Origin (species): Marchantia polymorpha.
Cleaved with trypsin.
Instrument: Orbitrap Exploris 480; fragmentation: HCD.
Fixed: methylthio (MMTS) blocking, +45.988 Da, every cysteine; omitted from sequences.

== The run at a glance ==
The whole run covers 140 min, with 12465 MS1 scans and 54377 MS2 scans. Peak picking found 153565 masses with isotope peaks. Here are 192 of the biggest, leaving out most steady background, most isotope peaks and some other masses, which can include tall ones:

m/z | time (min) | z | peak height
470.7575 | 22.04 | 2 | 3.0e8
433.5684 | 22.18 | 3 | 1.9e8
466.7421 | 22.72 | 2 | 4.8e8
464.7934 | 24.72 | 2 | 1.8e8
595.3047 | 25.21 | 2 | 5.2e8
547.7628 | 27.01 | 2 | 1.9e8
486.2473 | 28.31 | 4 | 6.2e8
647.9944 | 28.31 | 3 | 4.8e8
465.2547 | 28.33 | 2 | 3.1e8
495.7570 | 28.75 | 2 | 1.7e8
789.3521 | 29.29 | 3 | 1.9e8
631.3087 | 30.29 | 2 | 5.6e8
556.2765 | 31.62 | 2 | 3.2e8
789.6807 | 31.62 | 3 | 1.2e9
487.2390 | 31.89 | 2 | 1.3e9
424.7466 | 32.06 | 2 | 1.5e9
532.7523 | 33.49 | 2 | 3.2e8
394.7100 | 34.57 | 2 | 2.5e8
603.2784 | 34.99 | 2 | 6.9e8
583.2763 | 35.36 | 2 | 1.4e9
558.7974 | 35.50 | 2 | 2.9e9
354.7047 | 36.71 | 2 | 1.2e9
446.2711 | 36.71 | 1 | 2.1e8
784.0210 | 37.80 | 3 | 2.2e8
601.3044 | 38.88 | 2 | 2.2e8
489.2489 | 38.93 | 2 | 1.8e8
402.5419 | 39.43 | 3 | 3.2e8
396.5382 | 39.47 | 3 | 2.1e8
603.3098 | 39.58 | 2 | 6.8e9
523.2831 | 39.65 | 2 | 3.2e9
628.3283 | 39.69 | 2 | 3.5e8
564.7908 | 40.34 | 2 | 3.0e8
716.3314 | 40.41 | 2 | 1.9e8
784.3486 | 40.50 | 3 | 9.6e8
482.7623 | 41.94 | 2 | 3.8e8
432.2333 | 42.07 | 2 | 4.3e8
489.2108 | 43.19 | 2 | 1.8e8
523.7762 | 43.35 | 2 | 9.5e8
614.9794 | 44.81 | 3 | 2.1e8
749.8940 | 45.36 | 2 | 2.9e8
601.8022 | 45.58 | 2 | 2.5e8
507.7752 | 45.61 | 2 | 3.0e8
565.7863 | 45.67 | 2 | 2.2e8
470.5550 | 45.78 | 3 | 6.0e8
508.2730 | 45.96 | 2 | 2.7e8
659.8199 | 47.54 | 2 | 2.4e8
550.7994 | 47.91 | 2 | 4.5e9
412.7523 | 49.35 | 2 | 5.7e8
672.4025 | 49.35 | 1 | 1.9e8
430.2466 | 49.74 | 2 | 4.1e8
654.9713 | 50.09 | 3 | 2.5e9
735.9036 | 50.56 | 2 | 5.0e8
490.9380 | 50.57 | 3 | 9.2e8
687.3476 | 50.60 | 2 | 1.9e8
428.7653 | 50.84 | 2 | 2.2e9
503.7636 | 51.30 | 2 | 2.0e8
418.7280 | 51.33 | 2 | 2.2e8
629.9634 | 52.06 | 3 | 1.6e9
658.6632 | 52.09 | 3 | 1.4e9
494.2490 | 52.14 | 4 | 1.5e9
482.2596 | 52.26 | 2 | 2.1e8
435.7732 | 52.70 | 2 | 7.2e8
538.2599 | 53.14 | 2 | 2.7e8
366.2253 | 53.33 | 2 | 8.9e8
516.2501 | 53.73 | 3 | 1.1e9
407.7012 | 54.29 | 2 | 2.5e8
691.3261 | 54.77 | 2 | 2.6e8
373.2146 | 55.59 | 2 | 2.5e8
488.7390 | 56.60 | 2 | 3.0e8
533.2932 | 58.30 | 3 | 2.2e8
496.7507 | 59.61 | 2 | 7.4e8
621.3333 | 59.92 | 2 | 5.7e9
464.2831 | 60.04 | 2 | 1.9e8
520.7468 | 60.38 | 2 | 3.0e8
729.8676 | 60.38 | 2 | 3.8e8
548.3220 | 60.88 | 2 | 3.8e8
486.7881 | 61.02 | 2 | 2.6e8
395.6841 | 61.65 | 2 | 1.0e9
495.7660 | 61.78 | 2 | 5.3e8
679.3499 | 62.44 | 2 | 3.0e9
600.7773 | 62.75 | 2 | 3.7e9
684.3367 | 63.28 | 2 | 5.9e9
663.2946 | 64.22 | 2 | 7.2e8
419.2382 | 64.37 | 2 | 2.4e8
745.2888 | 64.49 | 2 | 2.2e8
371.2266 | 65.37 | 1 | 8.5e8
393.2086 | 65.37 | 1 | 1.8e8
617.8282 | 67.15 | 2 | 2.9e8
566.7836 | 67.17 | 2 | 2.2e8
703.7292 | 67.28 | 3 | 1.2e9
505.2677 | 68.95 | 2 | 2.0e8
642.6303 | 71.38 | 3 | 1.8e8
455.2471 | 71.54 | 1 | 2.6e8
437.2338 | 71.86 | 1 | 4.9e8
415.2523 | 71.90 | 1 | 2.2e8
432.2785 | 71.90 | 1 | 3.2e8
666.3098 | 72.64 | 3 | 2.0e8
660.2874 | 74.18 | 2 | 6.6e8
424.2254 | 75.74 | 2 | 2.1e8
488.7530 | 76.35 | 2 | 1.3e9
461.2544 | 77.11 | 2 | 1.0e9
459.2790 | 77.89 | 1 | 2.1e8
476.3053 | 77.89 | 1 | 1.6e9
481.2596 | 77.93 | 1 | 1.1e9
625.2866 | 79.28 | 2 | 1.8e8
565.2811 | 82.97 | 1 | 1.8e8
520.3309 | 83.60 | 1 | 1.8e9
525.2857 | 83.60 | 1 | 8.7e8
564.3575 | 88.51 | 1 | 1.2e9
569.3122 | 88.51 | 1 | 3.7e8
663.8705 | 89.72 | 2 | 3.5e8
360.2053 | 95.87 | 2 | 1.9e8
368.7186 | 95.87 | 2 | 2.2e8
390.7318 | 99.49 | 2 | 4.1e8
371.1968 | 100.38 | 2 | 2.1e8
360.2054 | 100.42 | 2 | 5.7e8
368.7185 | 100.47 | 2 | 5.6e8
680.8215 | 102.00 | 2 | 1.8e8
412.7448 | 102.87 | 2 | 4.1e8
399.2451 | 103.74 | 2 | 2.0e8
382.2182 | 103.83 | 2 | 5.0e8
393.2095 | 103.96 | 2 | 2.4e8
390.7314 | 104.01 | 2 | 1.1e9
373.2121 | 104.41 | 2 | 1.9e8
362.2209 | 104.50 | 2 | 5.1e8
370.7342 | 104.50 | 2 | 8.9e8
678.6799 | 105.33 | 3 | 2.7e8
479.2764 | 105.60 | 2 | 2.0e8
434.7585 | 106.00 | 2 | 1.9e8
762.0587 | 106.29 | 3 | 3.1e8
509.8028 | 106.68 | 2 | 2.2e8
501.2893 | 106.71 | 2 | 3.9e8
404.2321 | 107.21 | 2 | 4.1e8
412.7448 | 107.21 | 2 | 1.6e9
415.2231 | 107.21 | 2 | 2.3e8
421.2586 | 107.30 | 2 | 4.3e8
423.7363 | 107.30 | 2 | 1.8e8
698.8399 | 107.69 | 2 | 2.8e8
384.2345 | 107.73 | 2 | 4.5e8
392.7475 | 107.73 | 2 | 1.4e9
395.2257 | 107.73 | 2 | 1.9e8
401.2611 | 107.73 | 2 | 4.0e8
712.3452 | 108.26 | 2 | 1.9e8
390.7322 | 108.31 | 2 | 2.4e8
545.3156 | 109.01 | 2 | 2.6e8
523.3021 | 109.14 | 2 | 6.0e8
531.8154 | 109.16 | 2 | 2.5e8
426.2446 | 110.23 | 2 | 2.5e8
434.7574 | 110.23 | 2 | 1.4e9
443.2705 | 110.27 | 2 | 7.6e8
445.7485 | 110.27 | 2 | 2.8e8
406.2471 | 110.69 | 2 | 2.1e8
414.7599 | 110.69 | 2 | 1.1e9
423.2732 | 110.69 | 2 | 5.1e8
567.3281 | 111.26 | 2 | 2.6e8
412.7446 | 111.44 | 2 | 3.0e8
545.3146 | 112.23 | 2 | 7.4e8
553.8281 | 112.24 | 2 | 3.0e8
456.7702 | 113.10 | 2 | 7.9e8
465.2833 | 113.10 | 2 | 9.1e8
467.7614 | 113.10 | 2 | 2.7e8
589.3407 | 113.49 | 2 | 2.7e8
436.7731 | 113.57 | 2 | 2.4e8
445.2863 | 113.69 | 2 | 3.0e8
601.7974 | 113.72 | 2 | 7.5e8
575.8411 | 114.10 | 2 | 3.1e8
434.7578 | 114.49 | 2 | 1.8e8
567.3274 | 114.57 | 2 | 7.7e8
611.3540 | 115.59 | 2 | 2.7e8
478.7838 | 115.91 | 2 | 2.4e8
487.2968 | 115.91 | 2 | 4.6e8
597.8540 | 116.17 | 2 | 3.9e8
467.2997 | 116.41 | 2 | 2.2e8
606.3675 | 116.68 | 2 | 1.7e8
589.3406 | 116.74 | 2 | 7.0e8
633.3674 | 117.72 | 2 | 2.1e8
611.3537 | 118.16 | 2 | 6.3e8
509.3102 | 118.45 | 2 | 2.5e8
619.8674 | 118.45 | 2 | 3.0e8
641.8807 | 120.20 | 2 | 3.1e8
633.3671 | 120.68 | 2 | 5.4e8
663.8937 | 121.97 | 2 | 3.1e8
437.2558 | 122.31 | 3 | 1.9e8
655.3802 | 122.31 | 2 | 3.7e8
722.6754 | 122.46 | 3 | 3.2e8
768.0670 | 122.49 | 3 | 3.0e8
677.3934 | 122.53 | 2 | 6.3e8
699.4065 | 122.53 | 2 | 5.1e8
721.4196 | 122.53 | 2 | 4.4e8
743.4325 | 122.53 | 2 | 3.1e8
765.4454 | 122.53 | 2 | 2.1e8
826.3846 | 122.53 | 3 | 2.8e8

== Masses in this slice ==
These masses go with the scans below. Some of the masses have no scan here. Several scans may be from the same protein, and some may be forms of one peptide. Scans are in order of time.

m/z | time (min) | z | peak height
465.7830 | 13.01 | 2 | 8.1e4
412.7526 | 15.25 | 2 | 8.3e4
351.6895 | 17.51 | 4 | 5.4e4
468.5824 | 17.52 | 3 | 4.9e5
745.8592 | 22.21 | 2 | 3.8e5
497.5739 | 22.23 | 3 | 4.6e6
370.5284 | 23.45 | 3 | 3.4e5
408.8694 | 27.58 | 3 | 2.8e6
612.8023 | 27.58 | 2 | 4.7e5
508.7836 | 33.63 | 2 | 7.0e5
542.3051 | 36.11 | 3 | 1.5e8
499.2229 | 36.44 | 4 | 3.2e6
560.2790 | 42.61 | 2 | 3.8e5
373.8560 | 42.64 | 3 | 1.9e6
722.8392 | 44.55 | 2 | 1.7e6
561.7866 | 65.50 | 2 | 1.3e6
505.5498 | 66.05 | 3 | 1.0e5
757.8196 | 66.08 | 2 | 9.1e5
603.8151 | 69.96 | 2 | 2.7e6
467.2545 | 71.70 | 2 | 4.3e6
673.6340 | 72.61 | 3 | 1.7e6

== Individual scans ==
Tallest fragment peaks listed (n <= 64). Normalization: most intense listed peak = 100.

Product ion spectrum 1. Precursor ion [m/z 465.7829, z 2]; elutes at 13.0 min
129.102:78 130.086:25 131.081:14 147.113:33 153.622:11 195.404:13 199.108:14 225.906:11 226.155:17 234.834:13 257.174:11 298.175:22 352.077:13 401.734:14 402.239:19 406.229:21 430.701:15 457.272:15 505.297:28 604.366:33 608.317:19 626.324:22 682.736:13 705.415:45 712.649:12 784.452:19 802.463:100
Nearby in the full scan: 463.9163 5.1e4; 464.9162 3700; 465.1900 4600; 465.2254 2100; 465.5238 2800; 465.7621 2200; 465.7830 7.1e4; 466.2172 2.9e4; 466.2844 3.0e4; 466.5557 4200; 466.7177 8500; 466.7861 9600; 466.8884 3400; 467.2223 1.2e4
Best match: KPTVVTSAK (prob. 65%); else KPLSTGSLK (prob. 30%)
The evidence is split between these peptides.
From: dolichyl-diphosphooligosaccharide--protein glycotransferase (AXG93_684s1170, A0A176W6Z1), if the peptide is right
Interpreted peaks for the first candidate:
129.102  y1-H2O
130.086  y1-NH3
147.113  y1
199.108  internal-PT
226.155  b2
298.175  internal-PTV
401.734  y8^2+
406.229  y4
457.272  parent-NH3^2+
505.297  y5
604.366  y6
705.415  y7
784.452  b8
802.463  y8

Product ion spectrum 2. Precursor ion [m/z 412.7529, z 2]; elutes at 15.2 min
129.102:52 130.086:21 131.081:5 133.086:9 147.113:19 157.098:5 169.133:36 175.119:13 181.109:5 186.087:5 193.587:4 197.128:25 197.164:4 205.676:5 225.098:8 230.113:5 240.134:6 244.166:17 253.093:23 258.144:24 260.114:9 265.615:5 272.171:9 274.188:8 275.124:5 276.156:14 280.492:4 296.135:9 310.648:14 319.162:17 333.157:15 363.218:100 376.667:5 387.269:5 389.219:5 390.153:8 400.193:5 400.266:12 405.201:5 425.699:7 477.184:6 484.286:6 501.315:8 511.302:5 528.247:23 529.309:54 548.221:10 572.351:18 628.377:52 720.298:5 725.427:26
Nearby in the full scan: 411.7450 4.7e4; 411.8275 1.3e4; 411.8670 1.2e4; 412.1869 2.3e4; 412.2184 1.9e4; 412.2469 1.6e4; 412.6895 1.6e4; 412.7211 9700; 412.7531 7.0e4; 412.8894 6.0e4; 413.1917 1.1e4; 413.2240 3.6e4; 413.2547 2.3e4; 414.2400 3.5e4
Best match: VPVEKPR (prob. 98%)
From: SURP motif domain-containing protein (Mp_1g06200, A0AAF6AM29)
Interpreted peaks:
169.133  a2
175.119  y1
197.128  b2
240.134  internal-EK-H2O
258.144  internal-EK
272.171  y2
363.218  y6^2+
400.266  y3
511.302  y4-H2O
529.309  y4
628.377  y5
725.427  y6
Probable co-eluting peptide: NREQHANLVR, charge 3, m/z 412.89; its peaks: y2 274.188, y3 387.269, b3 400.193, y4 501.315, y5 572.351

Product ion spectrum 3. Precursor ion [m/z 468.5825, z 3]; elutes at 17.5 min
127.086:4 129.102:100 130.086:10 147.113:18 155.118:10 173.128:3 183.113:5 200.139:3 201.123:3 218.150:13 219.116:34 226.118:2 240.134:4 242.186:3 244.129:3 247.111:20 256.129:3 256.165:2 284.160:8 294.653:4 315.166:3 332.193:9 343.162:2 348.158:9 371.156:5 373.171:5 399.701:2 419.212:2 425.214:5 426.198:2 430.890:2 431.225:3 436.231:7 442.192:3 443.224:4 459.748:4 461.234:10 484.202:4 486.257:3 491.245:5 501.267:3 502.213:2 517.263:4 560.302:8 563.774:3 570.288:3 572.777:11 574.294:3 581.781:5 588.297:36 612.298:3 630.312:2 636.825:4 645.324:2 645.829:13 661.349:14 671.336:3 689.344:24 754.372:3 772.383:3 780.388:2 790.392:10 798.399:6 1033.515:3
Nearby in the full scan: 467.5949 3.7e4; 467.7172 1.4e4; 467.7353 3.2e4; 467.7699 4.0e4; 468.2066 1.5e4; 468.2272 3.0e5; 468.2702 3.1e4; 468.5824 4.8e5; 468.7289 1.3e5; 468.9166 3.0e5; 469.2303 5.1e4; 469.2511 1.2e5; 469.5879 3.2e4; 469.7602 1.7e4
Best match: LKEDKETVENAK (prob. 99%)
From: RING-type E3 ubiquitin transferase (AXG93_3271s1270, A0A176VMP9)
Interpreted peaks:
129.102  y1-H2O
130.086  y1-NH3
147.113  y1
200.139  y2-H2O
201.123  y2-NH3
218.150  y2
242.186  b2
315.166  y3-NH3
332.193  y3
343.162  internal-VEN
373.171  internal-KED
430.890  y11^3+
431.225  y11^3+ 13C
443.224  y4-H2O
459.748  y8^2+
461.234  y4
486.257  b4
501.267  internal-KEDK
502.213  internal-EDKE
517.263  y9^2+
560.302  y5
572.777  y10-H2O^2+
581.781  y10^2+
636.825  y11-H2O^2+
645.829  y11^2+
661.349  y6
772.383  y7-H2O
790.392  y7
1033.515  y9

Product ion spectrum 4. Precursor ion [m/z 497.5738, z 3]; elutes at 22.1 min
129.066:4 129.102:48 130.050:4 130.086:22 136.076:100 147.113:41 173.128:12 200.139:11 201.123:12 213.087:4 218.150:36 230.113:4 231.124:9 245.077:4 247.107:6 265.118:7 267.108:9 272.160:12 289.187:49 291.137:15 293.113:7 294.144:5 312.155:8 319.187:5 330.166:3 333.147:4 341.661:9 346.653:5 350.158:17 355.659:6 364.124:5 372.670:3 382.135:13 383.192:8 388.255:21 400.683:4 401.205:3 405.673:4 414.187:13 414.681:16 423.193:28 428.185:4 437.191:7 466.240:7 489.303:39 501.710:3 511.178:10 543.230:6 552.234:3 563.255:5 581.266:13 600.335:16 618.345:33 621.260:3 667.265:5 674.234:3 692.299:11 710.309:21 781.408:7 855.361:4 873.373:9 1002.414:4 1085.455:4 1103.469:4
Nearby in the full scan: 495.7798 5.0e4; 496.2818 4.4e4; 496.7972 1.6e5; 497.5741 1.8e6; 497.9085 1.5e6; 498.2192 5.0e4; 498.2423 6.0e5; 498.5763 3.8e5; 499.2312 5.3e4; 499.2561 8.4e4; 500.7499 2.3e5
Best match: AKHEDEYETVAAK (prob. 99%)
From: Urea-proton symporter DUR3 (Mp_3g03370, A0AAF6AX03)
Interpreted peaks:
129.102  y1-H2O
130.086  y1-NH3
136.076  imm. Y
147.113  y1
200.139  b2
201.123  y2-NH3
218.150  y2
245.077  internal-ED
265.118  internal-EY-CO
267.108  internal-HE
272.160  y3-NH3
289.187  y3
291.137  b5^2+
293.113  internal-EY
312.155  internal-ETV-H2O
319.187  b3-H2O
330.166  internal-ETV
346.653  b6-H2O^2+
355.659  b6^2+
364.124  internal-HED-H2O
382.135  internal-HED
388.255  y4
401.205  internal-ETVA
428.185  b7-H2O^2+
437.191  b7^2+
466.240  b4
489.303  y5
501.710  b8^2+
511.178  internal-HEDE
543.230  b9-H2O^2+
552.234  b9^2+
563.255  b5-H2O
581.266  b5
600.335  y6-H2O
618.345  y6
692.299  b6-H2O
710.309  b6
781.408  y7
855.361  b7-H2O
873.373  b7
1002.414  b8
1085.455  b9-H2O
1103.469  b9

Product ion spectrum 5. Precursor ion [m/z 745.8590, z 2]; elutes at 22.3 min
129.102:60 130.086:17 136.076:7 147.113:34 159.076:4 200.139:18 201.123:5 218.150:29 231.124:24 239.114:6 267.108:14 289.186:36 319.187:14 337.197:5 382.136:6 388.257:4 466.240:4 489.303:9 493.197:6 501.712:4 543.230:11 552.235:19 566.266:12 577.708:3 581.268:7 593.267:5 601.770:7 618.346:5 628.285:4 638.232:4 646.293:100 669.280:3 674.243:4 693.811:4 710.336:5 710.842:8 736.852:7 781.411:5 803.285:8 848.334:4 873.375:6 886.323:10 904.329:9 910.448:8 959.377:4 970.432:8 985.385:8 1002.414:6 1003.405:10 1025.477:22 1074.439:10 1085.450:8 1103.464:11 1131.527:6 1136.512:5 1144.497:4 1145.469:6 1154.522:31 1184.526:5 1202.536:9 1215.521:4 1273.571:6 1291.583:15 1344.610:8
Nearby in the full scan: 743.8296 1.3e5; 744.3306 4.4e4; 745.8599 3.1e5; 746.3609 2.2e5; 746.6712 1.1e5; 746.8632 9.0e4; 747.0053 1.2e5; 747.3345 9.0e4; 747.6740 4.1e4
The same neutral mass as scan 4, in a different charge state and at about the same time. Shared peaks include that scan's b9^2+, y1, y2, y3, y4, y5, y6 and y7.
Best match: AKHEDEYETVAAK (prob. 99%)
From: Urea-proton symporter DUR3 (Mp_3g03370, A0AAF6AX03)
Interpreted peaks:
129.102  y1-H2O
130.086  y1-NH3
136.076  imm. Y
147.113  y1
200.139  b2
201.123  y2-NH3
218.150  y2
239.114  internal-HE-CO
267.108  internal-HE
289.186  y3
319.187  b3-H2O
337.197  b3
382.136  internal-HED
388.257  y4
466.240  b4
489.303  y5
493.197  b8-NH3^2+
501.712  b8^2+
543.230  b9-H2O^2+
552.235  b9^2+
581.268  b5
601.770  b10^2+
618.346  y6
628.285  b11-H2O^2+
646.293  y11^2+
710.336  y12^2+
710.842  y12^2+ 13C
736.852  parent-H2O^2+
781.411  y7
873.375  b7
910.448  y8
985.385  b8-NH3
1002.414  b8
1025.477  y9
1085.450  b9-H2O
1103.464  b9
1136.512  y10-H2O
1154.522  y10
1184.526  b10-H2O
1202.536  b10
1273.571  b11
1291.583  y11
1344.610  b12

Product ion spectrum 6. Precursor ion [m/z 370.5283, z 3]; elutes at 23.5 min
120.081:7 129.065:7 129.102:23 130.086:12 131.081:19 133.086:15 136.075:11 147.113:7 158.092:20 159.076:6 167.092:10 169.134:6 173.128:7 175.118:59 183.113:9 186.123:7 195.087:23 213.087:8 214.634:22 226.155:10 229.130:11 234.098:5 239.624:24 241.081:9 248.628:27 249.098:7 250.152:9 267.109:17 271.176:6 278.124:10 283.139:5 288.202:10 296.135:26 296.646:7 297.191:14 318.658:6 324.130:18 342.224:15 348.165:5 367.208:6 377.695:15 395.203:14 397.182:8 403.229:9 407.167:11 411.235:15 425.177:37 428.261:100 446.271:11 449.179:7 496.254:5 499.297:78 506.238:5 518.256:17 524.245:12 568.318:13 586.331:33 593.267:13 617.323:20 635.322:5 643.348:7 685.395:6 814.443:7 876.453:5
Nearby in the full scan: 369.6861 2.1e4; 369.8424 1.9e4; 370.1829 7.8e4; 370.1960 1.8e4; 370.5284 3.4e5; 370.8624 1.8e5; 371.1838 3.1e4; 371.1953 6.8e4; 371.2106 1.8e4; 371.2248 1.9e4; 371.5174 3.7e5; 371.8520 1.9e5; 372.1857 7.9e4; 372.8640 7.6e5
Best match: TGHEVSAGT(-h2o)IR (prob. 90%)
From: Peptidase C14 caspase domain-containing protein (AXG93_237s1000, A0A176VKF0)
Interpreted peaks:
129.065  internal-AG
131.081  a2
158.092  y1-NH3
159.076  b2
167.092  internal-GH-CO
175.118  y1
186.123  y3^2+
195.087  internal-GH
214.634  y4^2+
249.098  internal-HE-H2O
250.152  y5^2+
267.109  internal-HE
271.176  y2-NH3
278.124  b3-H2O
288.202  y2
296.135  b3
324.130  internal-GHE
397.182  a4
407.167  b4-H2O
411.235  y4-NH3
425.177  b4
428.261  y4
496.254  y10-NH3^2+
499.297  y5
506.238  b5-H2O
524.245  b5
568.318  y6-H2O
586.331  y6
593.267  b6-H2O
685.395  y7
814.443  y8

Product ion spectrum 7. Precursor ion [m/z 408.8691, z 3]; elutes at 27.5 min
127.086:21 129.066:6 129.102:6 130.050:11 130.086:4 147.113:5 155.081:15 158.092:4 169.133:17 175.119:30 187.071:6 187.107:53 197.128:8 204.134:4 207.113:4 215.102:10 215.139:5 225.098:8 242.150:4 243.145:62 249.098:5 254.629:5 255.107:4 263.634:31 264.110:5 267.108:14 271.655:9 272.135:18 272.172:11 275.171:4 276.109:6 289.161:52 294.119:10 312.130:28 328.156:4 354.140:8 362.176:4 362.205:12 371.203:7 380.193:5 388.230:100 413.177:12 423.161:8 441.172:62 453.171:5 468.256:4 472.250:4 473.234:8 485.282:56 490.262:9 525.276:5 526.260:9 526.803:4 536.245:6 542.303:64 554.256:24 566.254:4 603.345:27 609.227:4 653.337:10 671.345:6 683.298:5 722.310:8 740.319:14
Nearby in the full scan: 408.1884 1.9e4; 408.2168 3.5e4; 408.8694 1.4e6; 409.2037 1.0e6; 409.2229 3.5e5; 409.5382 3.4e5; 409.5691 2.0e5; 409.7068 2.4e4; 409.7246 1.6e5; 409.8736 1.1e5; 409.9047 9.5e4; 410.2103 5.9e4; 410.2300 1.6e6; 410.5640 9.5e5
Best match: SSHELEGPVNR (prob. 99%)
From: Peptidase C14 caspase domain-containing protein (AXG93_237s1000, A0A176VKF0)
Interpreted peaks:
127.086  internal-GP-CO
155.081  internal-GP
158.092  y1-NH3
169.133  internal-PV-CO
175.119  y1
187.071  internal-EG
197.128  internal-PV
225.098  internal-SH
243.145  y4^2+
249.098  internal-HE-H2O
267.108  internal-HE
271.655  y5^2+
272.135  y2-NH3
289.161  y2
294.119  b3-H2O
312.130  b3
354.140  internal-SHE
371.203  y3-NH3
380.193  internal-HEL
388.230  y3
413.177  a4
423.161  b4-H2O
441.172  b4
468.256  y4-NH3
485.282  y4
525.276  y5-NH3
526.260  a5
536.245  b5-H2O
542.303  y5
554.256  b5
653.337  y6-H2O
671.345  y6
683.298  b6
722.310  b7-H2O
740.319  b7

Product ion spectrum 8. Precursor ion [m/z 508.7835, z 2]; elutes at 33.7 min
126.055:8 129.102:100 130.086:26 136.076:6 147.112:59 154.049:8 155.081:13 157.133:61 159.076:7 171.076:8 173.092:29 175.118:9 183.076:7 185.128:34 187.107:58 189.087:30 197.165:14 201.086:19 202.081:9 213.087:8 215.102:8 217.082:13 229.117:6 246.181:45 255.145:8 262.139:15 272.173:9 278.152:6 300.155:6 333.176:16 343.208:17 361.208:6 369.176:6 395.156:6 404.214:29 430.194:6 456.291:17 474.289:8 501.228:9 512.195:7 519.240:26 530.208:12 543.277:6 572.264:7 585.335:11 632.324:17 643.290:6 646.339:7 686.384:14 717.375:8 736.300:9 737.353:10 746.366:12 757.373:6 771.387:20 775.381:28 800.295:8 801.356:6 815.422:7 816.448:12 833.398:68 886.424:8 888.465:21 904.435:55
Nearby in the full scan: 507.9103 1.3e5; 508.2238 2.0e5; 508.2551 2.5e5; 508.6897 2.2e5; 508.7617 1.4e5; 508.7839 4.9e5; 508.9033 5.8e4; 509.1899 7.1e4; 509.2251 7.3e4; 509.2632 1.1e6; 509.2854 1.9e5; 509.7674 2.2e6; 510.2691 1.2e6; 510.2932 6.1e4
Best match: KIEGDLDVK (prob. 99%)
From: Golgi SNAP receptor complex member 1 (AXG93_763s1450, A0A176WR76)
Interpreted peaks:
129.102  y1-H2O
130.086  y1-NH3
147.112  y1
246.181  y2
300.155  internal-IEG
361.208  y3
474.289  y4
543.277  b5
646.339  y6
757.373  y7-H2O
771.387  b7
775.381  y7
888.465  y8
Probable co-eluting peptide: IASNLDAADK, charge 2, m/z 509.26; its peaks: b2 185.128, y2 262.139, y3 333.176, y4 404.214, y5 519.240, y6 632.324, y7 746.366, y8 833.398, y9 904.435

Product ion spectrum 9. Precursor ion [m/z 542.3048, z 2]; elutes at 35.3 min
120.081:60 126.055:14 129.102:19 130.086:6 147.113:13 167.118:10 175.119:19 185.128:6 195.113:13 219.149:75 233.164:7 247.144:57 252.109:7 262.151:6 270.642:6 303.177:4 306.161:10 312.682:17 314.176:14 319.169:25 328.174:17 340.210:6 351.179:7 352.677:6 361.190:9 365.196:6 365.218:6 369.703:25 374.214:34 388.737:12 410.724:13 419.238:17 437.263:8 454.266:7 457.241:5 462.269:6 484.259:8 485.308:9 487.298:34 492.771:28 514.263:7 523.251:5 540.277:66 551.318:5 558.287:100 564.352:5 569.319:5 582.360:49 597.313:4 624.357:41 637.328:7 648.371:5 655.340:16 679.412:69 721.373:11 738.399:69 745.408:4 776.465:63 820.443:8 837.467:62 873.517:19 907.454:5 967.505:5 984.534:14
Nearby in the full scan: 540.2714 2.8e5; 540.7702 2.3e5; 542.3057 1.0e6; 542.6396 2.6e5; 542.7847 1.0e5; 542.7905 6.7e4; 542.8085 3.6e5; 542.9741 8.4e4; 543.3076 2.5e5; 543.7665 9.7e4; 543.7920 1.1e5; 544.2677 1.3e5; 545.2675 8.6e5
Best match: VFVNHIAQR (prob. 99%)
From: Peptidase C14 caspase domain-containing protein (AXG93_237s1000, A0A176VKF0)
Interpreted peaks:
120.081  imm. F
175.119  y1
185.128  internal-IA
219.149  a2
247.144  b2
252.109  internal-NH
303.177  y2
312.682  y5^2+
351.179  internal-VNH
361.190  y6-NH3^2+
369.703  y6^2+
374.214  y3
410.724  y7-NH3^2+
419.238  y7^2+
484.259  y8-NH3^2+
487.298  y4
492.771  y8^2+
569.319  a5
597.313  b5
624.357  y5
721.373  y6-NH3
738.399  y6
820.443  y7-NH3
837.467  y7
967.505  y8-NH3
984.534  y8

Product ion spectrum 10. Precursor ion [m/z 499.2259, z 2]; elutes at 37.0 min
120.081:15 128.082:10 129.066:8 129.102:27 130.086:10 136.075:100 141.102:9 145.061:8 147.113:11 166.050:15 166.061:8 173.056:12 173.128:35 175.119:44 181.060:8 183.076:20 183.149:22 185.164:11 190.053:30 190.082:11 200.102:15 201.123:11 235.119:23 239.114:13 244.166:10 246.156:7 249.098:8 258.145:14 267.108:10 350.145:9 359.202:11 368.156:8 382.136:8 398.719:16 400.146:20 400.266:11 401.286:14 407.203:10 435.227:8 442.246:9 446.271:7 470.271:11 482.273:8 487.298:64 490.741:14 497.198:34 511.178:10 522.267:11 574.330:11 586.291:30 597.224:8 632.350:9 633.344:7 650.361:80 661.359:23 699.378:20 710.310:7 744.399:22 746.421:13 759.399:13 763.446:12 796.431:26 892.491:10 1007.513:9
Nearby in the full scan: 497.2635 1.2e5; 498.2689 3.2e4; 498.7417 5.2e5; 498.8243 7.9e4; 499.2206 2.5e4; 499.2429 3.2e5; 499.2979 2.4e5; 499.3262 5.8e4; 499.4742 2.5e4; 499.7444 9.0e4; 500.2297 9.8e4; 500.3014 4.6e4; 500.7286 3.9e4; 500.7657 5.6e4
Best match: (ac)-M(ox)M(ox)SSAQLR (prob. 80%); else other (prob. 20%)
From: UBC core domain-containing protein (AXG93_2253s1200, A0A176VS88), if the peptide is right
Interpreted peaks:
175.119  y1
190.053  b1
470.271  y4-NH3
487.298  y4
574.330  y5
661.359  y6
744.399  y7-CH4SO

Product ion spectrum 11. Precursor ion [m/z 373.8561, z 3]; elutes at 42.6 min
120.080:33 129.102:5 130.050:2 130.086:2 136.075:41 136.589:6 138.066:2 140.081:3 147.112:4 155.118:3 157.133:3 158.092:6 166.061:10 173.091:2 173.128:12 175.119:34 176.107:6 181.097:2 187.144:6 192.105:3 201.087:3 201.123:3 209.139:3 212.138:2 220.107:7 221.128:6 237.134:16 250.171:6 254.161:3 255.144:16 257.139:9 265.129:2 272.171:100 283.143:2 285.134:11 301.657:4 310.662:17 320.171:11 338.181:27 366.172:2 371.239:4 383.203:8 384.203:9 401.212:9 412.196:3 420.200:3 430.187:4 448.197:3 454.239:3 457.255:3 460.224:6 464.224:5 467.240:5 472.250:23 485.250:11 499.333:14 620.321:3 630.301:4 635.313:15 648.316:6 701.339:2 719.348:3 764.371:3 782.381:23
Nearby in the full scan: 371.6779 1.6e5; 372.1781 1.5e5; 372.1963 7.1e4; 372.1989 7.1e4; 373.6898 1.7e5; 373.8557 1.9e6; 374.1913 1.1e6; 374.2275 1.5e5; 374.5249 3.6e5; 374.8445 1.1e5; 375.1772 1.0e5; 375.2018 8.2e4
Best match: TVHFYAEPR (prob. 99%)
From: NAD-dependent epimerase/dehydratase domain-containing protein (AXG93_369s1400, A0A176VVE5)
Interpreted peaks:
120.080  imm. F
136.075  imm. Y
136.589  y2^2+
158.092  y1-NH3
173.091  internal-AE-CO
173.128  a2
175.119  y1
192.105  y3-H2O^2+
201.087  internal-AE
201.123  b2
209.139  internal-VH-CO
237.134  internal-VH
254.161  y2-H2O
255.144  y2-NH3
257.139  internal-HF-CO
272.171  y2
285.134  internal-HF
320.171  b3-H2O
338.181  b3
383.203  y3-H2O
384.203  internal-VHF
401.212  y3
448.197  internal-HFY
454.239  y4-H2O
457.255  a4
460.224  y7^2+
464.224  b8-H2O^2+
467.240  b4-H2O
472.250  y4
485.250  b4
620.321  a5
630.301  b5-H2O
635.313  y5
648.316  b5
701.339  b6-H2O
719.348  b6
764.371  y6-H2O
782.381  y6

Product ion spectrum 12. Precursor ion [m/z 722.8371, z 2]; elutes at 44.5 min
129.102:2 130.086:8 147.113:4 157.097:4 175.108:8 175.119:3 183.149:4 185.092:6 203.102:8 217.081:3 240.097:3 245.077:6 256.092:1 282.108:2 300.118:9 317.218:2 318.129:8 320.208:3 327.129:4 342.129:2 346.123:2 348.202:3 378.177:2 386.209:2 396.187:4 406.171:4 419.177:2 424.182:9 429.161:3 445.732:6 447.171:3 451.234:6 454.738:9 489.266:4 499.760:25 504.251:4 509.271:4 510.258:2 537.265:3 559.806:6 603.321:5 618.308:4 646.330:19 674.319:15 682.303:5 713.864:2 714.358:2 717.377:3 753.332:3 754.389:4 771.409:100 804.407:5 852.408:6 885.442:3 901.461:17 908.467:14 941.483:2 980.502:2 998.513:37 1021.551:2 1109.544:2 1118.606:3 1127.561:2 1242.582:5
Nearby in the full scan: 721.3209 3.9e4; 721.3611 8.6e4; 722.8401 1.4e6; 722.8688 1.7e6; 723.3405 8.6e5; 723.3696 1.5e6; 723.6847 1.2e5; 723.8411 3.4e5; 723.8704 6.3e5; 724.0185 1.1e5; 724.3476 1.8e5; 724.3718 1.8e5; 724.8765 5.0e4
Best match: TTDEPPSVEGDAVK (prob. 90%)
From: NAD-dependent epimerase/dehydratase domain-containing protein (AXG93_369s1400, A0A176VVE5)
Interpreted peaks:
129.102  y1-H2O
130.086  y1-NH3
147.113  y1
175.108  a2
185.092  b2-H2O
203.102  b2
300.118  b3-H2O
317.218  y3
318.129  b3
342.129  internal-DEP
346.123  internal-TDE
419.177  a4
429.161  b4-H2O
447.171  b4
451.234  y9^2+
489.266  y5
499.760  y10^2+
510.258  internal-PPSVE
618.308  y6
717.377  y7
804.407  y8
901.461  y9
980.502  y10-H2O
998.513  y10
1109.544  y11-H2O
1127.561  y11
1242.582  y12

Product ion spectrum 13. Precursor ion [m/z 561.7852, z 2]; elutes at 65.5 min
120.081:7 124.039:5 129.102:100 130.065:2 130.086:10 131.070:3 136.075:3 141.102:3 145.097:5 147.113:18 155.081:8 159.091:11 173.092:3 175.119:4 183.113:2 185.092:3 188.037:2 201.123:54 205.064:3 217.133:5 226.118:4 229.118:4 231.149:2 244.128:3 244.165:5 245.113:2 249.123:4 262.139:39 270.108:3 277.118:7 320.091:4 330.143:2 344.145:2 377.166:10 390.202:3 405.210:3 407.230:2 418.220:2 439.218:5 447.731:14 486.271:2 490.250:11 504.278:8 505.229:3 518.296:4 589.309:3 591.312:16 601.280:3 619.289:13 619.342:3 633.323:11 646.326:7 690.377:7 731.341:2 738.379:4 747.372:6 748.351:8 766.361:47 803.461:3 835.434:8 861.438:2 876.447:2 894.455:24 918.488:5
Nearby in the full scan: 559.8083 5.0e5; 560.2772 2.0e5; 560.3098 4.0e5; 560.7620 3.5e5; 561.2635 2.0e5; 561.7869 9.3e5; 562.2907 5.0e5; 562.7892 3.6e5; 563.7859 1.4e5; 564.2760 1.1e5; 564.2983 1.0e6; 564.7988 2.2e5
Best match: DIKFELDDK (prob. 99%)
From: NAD-dependent epimerase/dehydratase domain-containing protein (AXG93_369s1400, A0A176VVE5)
Interpreted peaks:
120.081  imm. F
129.102  y1-H2O
130.086  y1-NH3
147.113  y1
201.123  a2
229.118  b2
244.128  y2-H2O
245.113  y2-NH3
249.123  internal-FE-CO
262.139  y2
277.118  internal-FE
344.145  internal-LDD
377.166  y3
390.202  internal-FEL
405.210  internal-KFE
439.218  y7-NH3^2+
447.731  y7^2+
486.271  b4-H2O
490.250  y4
504.278  b4
505.229  internal-FELD
518.296  internal-IKFE
601.280  y5-H2O
619.289  y5
633.323  b5
748.351  y6-H2O
766.361  y6
861.438  b7
876.447  y7-H2O
894.455  y7

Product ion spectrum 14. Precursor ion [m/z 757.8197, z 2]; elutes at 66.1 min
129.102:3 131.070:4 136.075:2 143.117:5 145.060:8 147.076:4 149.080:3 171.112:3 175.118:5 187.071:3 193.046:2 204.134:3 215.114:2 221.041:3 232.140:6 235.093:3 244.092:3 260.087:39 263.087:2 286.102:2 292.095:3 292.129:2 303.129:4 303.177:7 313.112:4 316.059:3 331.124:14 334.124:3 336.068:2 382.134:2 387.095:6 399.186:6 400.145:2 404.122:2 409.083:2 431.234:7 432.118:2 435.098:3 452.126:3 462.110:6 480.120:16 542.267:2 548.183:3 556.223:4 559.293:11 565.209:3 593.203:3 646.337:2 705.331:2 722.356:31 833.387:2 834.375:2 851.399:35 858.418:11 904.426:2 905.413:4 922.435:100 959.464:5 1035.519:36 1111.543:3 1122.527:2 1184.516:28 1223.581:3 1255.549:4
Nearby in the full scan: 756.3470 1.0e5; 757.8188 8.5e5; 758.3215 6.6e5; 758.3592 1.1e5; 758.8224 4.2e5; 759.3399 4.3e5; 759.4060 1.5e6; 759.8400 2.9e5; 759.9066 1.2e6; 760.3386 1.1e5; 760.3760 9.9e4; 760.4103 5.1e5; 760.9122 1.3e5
Best match: SGDACIAEYQQAGR (prob. 99%)
From: Bifunctional ligase/repressor BirA (birA, P06709, Escherichia coli), a common contaminant
Interpreted peaks:
136.075  imm. Y
145.060  b2
175.118  y1
187.071  internal-DA
193.046  internal-AC-CO
215.114  y2-NH3
221.041  internal-AC
232.140  y2
235.093  internal-CI-CO
244.092  internal-GDA
260.087  b3
263.087  internal-CI
292.129  internal-YQ
303.129  a4
303.177  y3
313.112  b4-H2O
331.124  b4
334.124  internal-ACI
336.068  internal-DAC
431.234  y4
452.126  a5
462.110  b5-H2O
480.120  b5
542.267  y5-NH3
559.293  y5
565.209  a6
593.203  b6
705.331  y6-NH3
722.356  y6
833.387  y7-H2O
834.375  y7-NH3
851.399  y7
904.426  y8-H2O
905.413  y8-NH3
922.435  y8
1035.519  y9
1184.516  y10
1255.549  y11

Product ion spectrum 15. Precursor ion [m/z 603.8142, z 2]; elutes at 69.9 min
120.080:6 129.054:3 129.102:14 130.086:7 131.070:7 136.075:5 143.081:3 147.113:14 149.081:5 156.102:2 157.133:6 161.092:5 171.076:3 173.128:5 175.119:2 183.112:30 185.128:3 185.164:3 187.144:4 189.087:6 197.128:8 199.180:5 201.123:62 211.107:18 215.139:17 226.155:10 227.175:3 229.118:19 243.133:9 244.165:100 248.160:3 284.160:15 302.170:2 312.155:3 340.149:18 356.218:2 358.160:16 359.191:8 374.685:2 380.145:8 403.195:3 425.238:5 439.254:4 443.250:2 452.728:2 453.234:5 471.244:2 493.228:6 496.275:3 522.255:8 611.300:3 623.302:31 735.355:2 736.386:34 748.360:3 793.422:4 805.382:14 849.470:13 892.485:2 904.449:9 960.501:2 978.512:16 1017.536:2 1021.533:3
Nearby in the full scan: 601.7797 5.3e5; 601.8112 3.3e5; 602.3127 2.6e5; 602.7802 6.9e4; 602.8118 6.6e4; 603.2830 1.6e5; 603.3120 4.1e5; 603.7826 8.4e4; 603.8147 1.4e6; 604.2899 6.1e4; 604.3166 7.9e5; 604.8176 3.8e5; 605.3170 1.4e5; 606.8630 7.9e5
Best match: EVEIITYDPK (prob. 99%)
From: NAD-dependent epimerase/dehydratase domain-containing protein (AXG93_369s1400, A0A176VVE5)
Interpreted peaks:
129.102  y1-H2O
130.086  y1-NH3
136.075  imm. Y
147.113  y1
187.144  internal-IT-CO
197.128  internal-IT-H2O
199.180  internal-II-CO
201.123  a2
211.107  b2-H2O
215.139  internal-IT
226.155  y2-H2O
227.175  internal-II
229.118  b2
243.133  internal-EI
244.165  y2
312.155  y5^2+
340.149  b3-H2O
356.218  internal-EII
358.160  b3
359.191  y3
380.145  internal-TYD
425.238  y7^2+
443.250  a4
453.234  b4-H2O
471.244  b4
493.228  internal-ITYD
522.255  y4
623.302  y5
736.386  y6
849.470  y7
960.501  y8-H2O
978.512  y8

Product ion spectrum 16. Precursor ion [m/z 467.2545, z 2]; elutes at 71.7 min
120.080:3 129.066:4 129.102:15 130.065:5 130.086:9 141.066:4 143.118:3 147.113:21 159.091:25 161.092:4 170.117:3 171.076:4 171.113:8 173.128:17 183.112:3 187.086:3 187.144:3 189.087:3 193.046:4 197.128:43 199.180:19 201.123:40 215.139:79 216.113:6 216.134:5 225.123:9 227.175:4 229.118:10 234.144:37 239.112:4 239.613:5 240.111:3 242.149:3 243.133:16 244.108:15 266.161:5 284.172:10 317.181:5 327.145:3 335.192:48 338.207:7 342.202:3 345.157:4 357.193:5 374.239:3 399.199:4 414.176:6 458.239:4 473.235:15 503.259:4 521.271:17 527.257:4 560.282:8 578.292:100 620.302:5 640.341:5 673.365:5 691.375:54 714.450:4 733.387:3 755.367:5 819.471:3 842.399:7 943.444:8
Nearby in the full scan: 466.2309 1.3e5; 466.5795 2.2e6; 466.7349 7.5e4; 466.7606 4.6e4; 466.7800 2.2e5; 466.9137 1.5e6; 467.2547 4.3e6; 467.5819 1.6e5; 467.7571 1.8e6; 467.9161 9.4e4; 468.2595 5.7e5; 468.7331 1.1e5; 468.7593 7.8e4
Best match: ELLGWTSK (prob. 98%)
From: NAD-dependent epimerase/dehydratase domain-containing protein (AXG93_369s1400, A0A176VVE5)
Interpreted peaks:
129.102  y1-H2O
130.086  y1-NH3
143.118  internal-LG-CO
147.113  y1
159.091  imm. W
161.092  internal-TS-CO
171.076  internal-TS-H2O
171.113  internal-LG
189.087  internal-TS
215.139  a2
216.113  internal-GW-CO
216.134  y2-H2O
225.123  b2-H2O
234.144  y2
243.133  b2
244.108  internal-GW
317.181  y3-H2O
327.145  internal-GWT-H2O
335.192  y3
338.207  b3-H2O
345.157  internal-GWT
357.193  internal-LGW
458.239  internal-LGWT
503.259  y4-H2O
521.271  y4
560.282  y5-H2O
578.292  y5
673.365  y6-H2O
691.375  y6
Probable co-eluting peptide: LLDLTSDLQDHK, charge 3, m/z 466.58; its peaks: b2 227.175, y2 284.172, b3 342.202, y3 399.199, y4 527.257, y5 640.341, y6 755.367, y7 842.399, y8 943.444

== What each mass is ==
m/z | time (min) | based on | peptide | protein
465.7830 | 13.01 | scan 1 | KPTVVTSAK (uncertain) | dolichyl-diphosphooligosaccharide--protein glycotransferase (A0A176W6Z1), if the peptide is right
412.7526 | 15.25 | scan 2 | VPVEKPR | SURP motif domain-containing protein (A0AAF6AM29)
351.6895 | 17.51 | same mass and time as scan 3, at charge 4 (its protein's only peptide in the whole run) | LKEDKETVENAK | RING-type E3 ubiquitin transferase (A0A176VMP9) (rests on one peptide)
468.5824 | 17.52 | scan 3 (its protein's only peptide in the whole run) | LKEDKETVENAK | RING-type E3 ubiquitin transferase (A0A176VMP9) (rests on one peptide)
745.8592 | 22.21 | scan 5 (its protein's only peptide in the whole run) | AKHEDEYETVAAK | Urea-proton symporter DUR3 (A0AAF6AX03) (rests on one peptide)
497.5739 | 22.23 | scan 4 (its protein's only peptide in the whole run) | AKHEDEYETVAAK | Urea-proton symporter DUR3 (A0AAF6AX03) (rests on one peptide)
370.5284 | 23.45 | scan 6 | TGHEVSAGT(-h2o)IR | Peptidase C14 caspase domain-containing protein (A0A176VKF0)
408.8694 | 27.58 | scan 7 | SSHELEGPVNR | Peptidase C14 caspase domain-containing protein (A0A176VKF0)
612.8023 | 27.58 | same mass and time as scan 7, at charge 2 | SSHELEGPVNR | Peptidase C14 caspase domain-containing protein (A0A176VKF0)
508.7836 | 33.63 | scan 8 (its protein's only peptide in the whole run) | KIEGDLDVK | Golgi SNAP receptor complex member 1 (A0A176WR76) (rests on one peptide)
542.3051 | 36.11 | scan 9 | VFVNHIAQR | Peptidase C14 caspase domain-containing protein (A0A176VKF0)
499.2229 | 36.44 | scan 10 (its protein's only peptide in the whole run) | (ac)-M(ox)M(ox)SSAQLR (uncertain) | UBC core domain-containing protein (A0A176VS88), if the peptide is right (rests on one peptide)
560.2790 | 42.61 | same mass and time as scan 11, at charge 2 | TVHFYAEPR | NAD-dependent epimerase/dehydratase domain-containing protein (A0A176VVE5)
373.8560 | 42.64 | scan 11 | TVHFYAEPR | NAD-dependent epimerase/dehydratase domain-containing protein (A0A176VVE5)
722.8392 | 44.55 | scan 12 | TTDEPPSVEGDAVK | NAD-dependent epimerase/dehydratase domain-containing protein (A0A176VVE5)
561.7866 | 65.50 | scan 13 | DIKFELDDK | NAD-dependent epimerase/dehydratase domain-containing protein (A0A176VVE5)
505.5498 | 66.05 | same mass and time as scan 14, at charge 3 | SGDACIAEYQQAGR | birA of Escherichia coli, a contaminant
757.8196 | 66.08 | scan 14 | SGDACIAEYQQAGR | birA of Escherichia coli, a contaminant
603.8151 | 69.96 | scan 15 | EVEIITYDPK | NAD-dependent epimerase/dehydratase domain-containing protein (A0A176VVE5)
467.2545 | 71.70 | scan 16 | ELLGWTSK | NAD-dependent epimerase/dehydratase domain-containing protein (A0A176VVE5)
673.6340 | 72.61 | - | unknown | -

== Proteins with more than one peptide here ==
- Scans 6, 7 and 9: 3 peptides of Peptidase C14 caspase domain-containing protein (AXG93_237s1000, A0A176VKF0). These scans cover residues 199-209, 226-234 and 276-286 of its 389 residues.
- Scans 11, 12, 13, 15 and 16: 5 peptides of NAD-dependent epimerase/dehydratase domain-containing protein (AXG93_369s1400, A0A176VVE5). These scans cover residues 260-273, 384-393, 407-415, 419-426 and 449-457 of its 468 residues.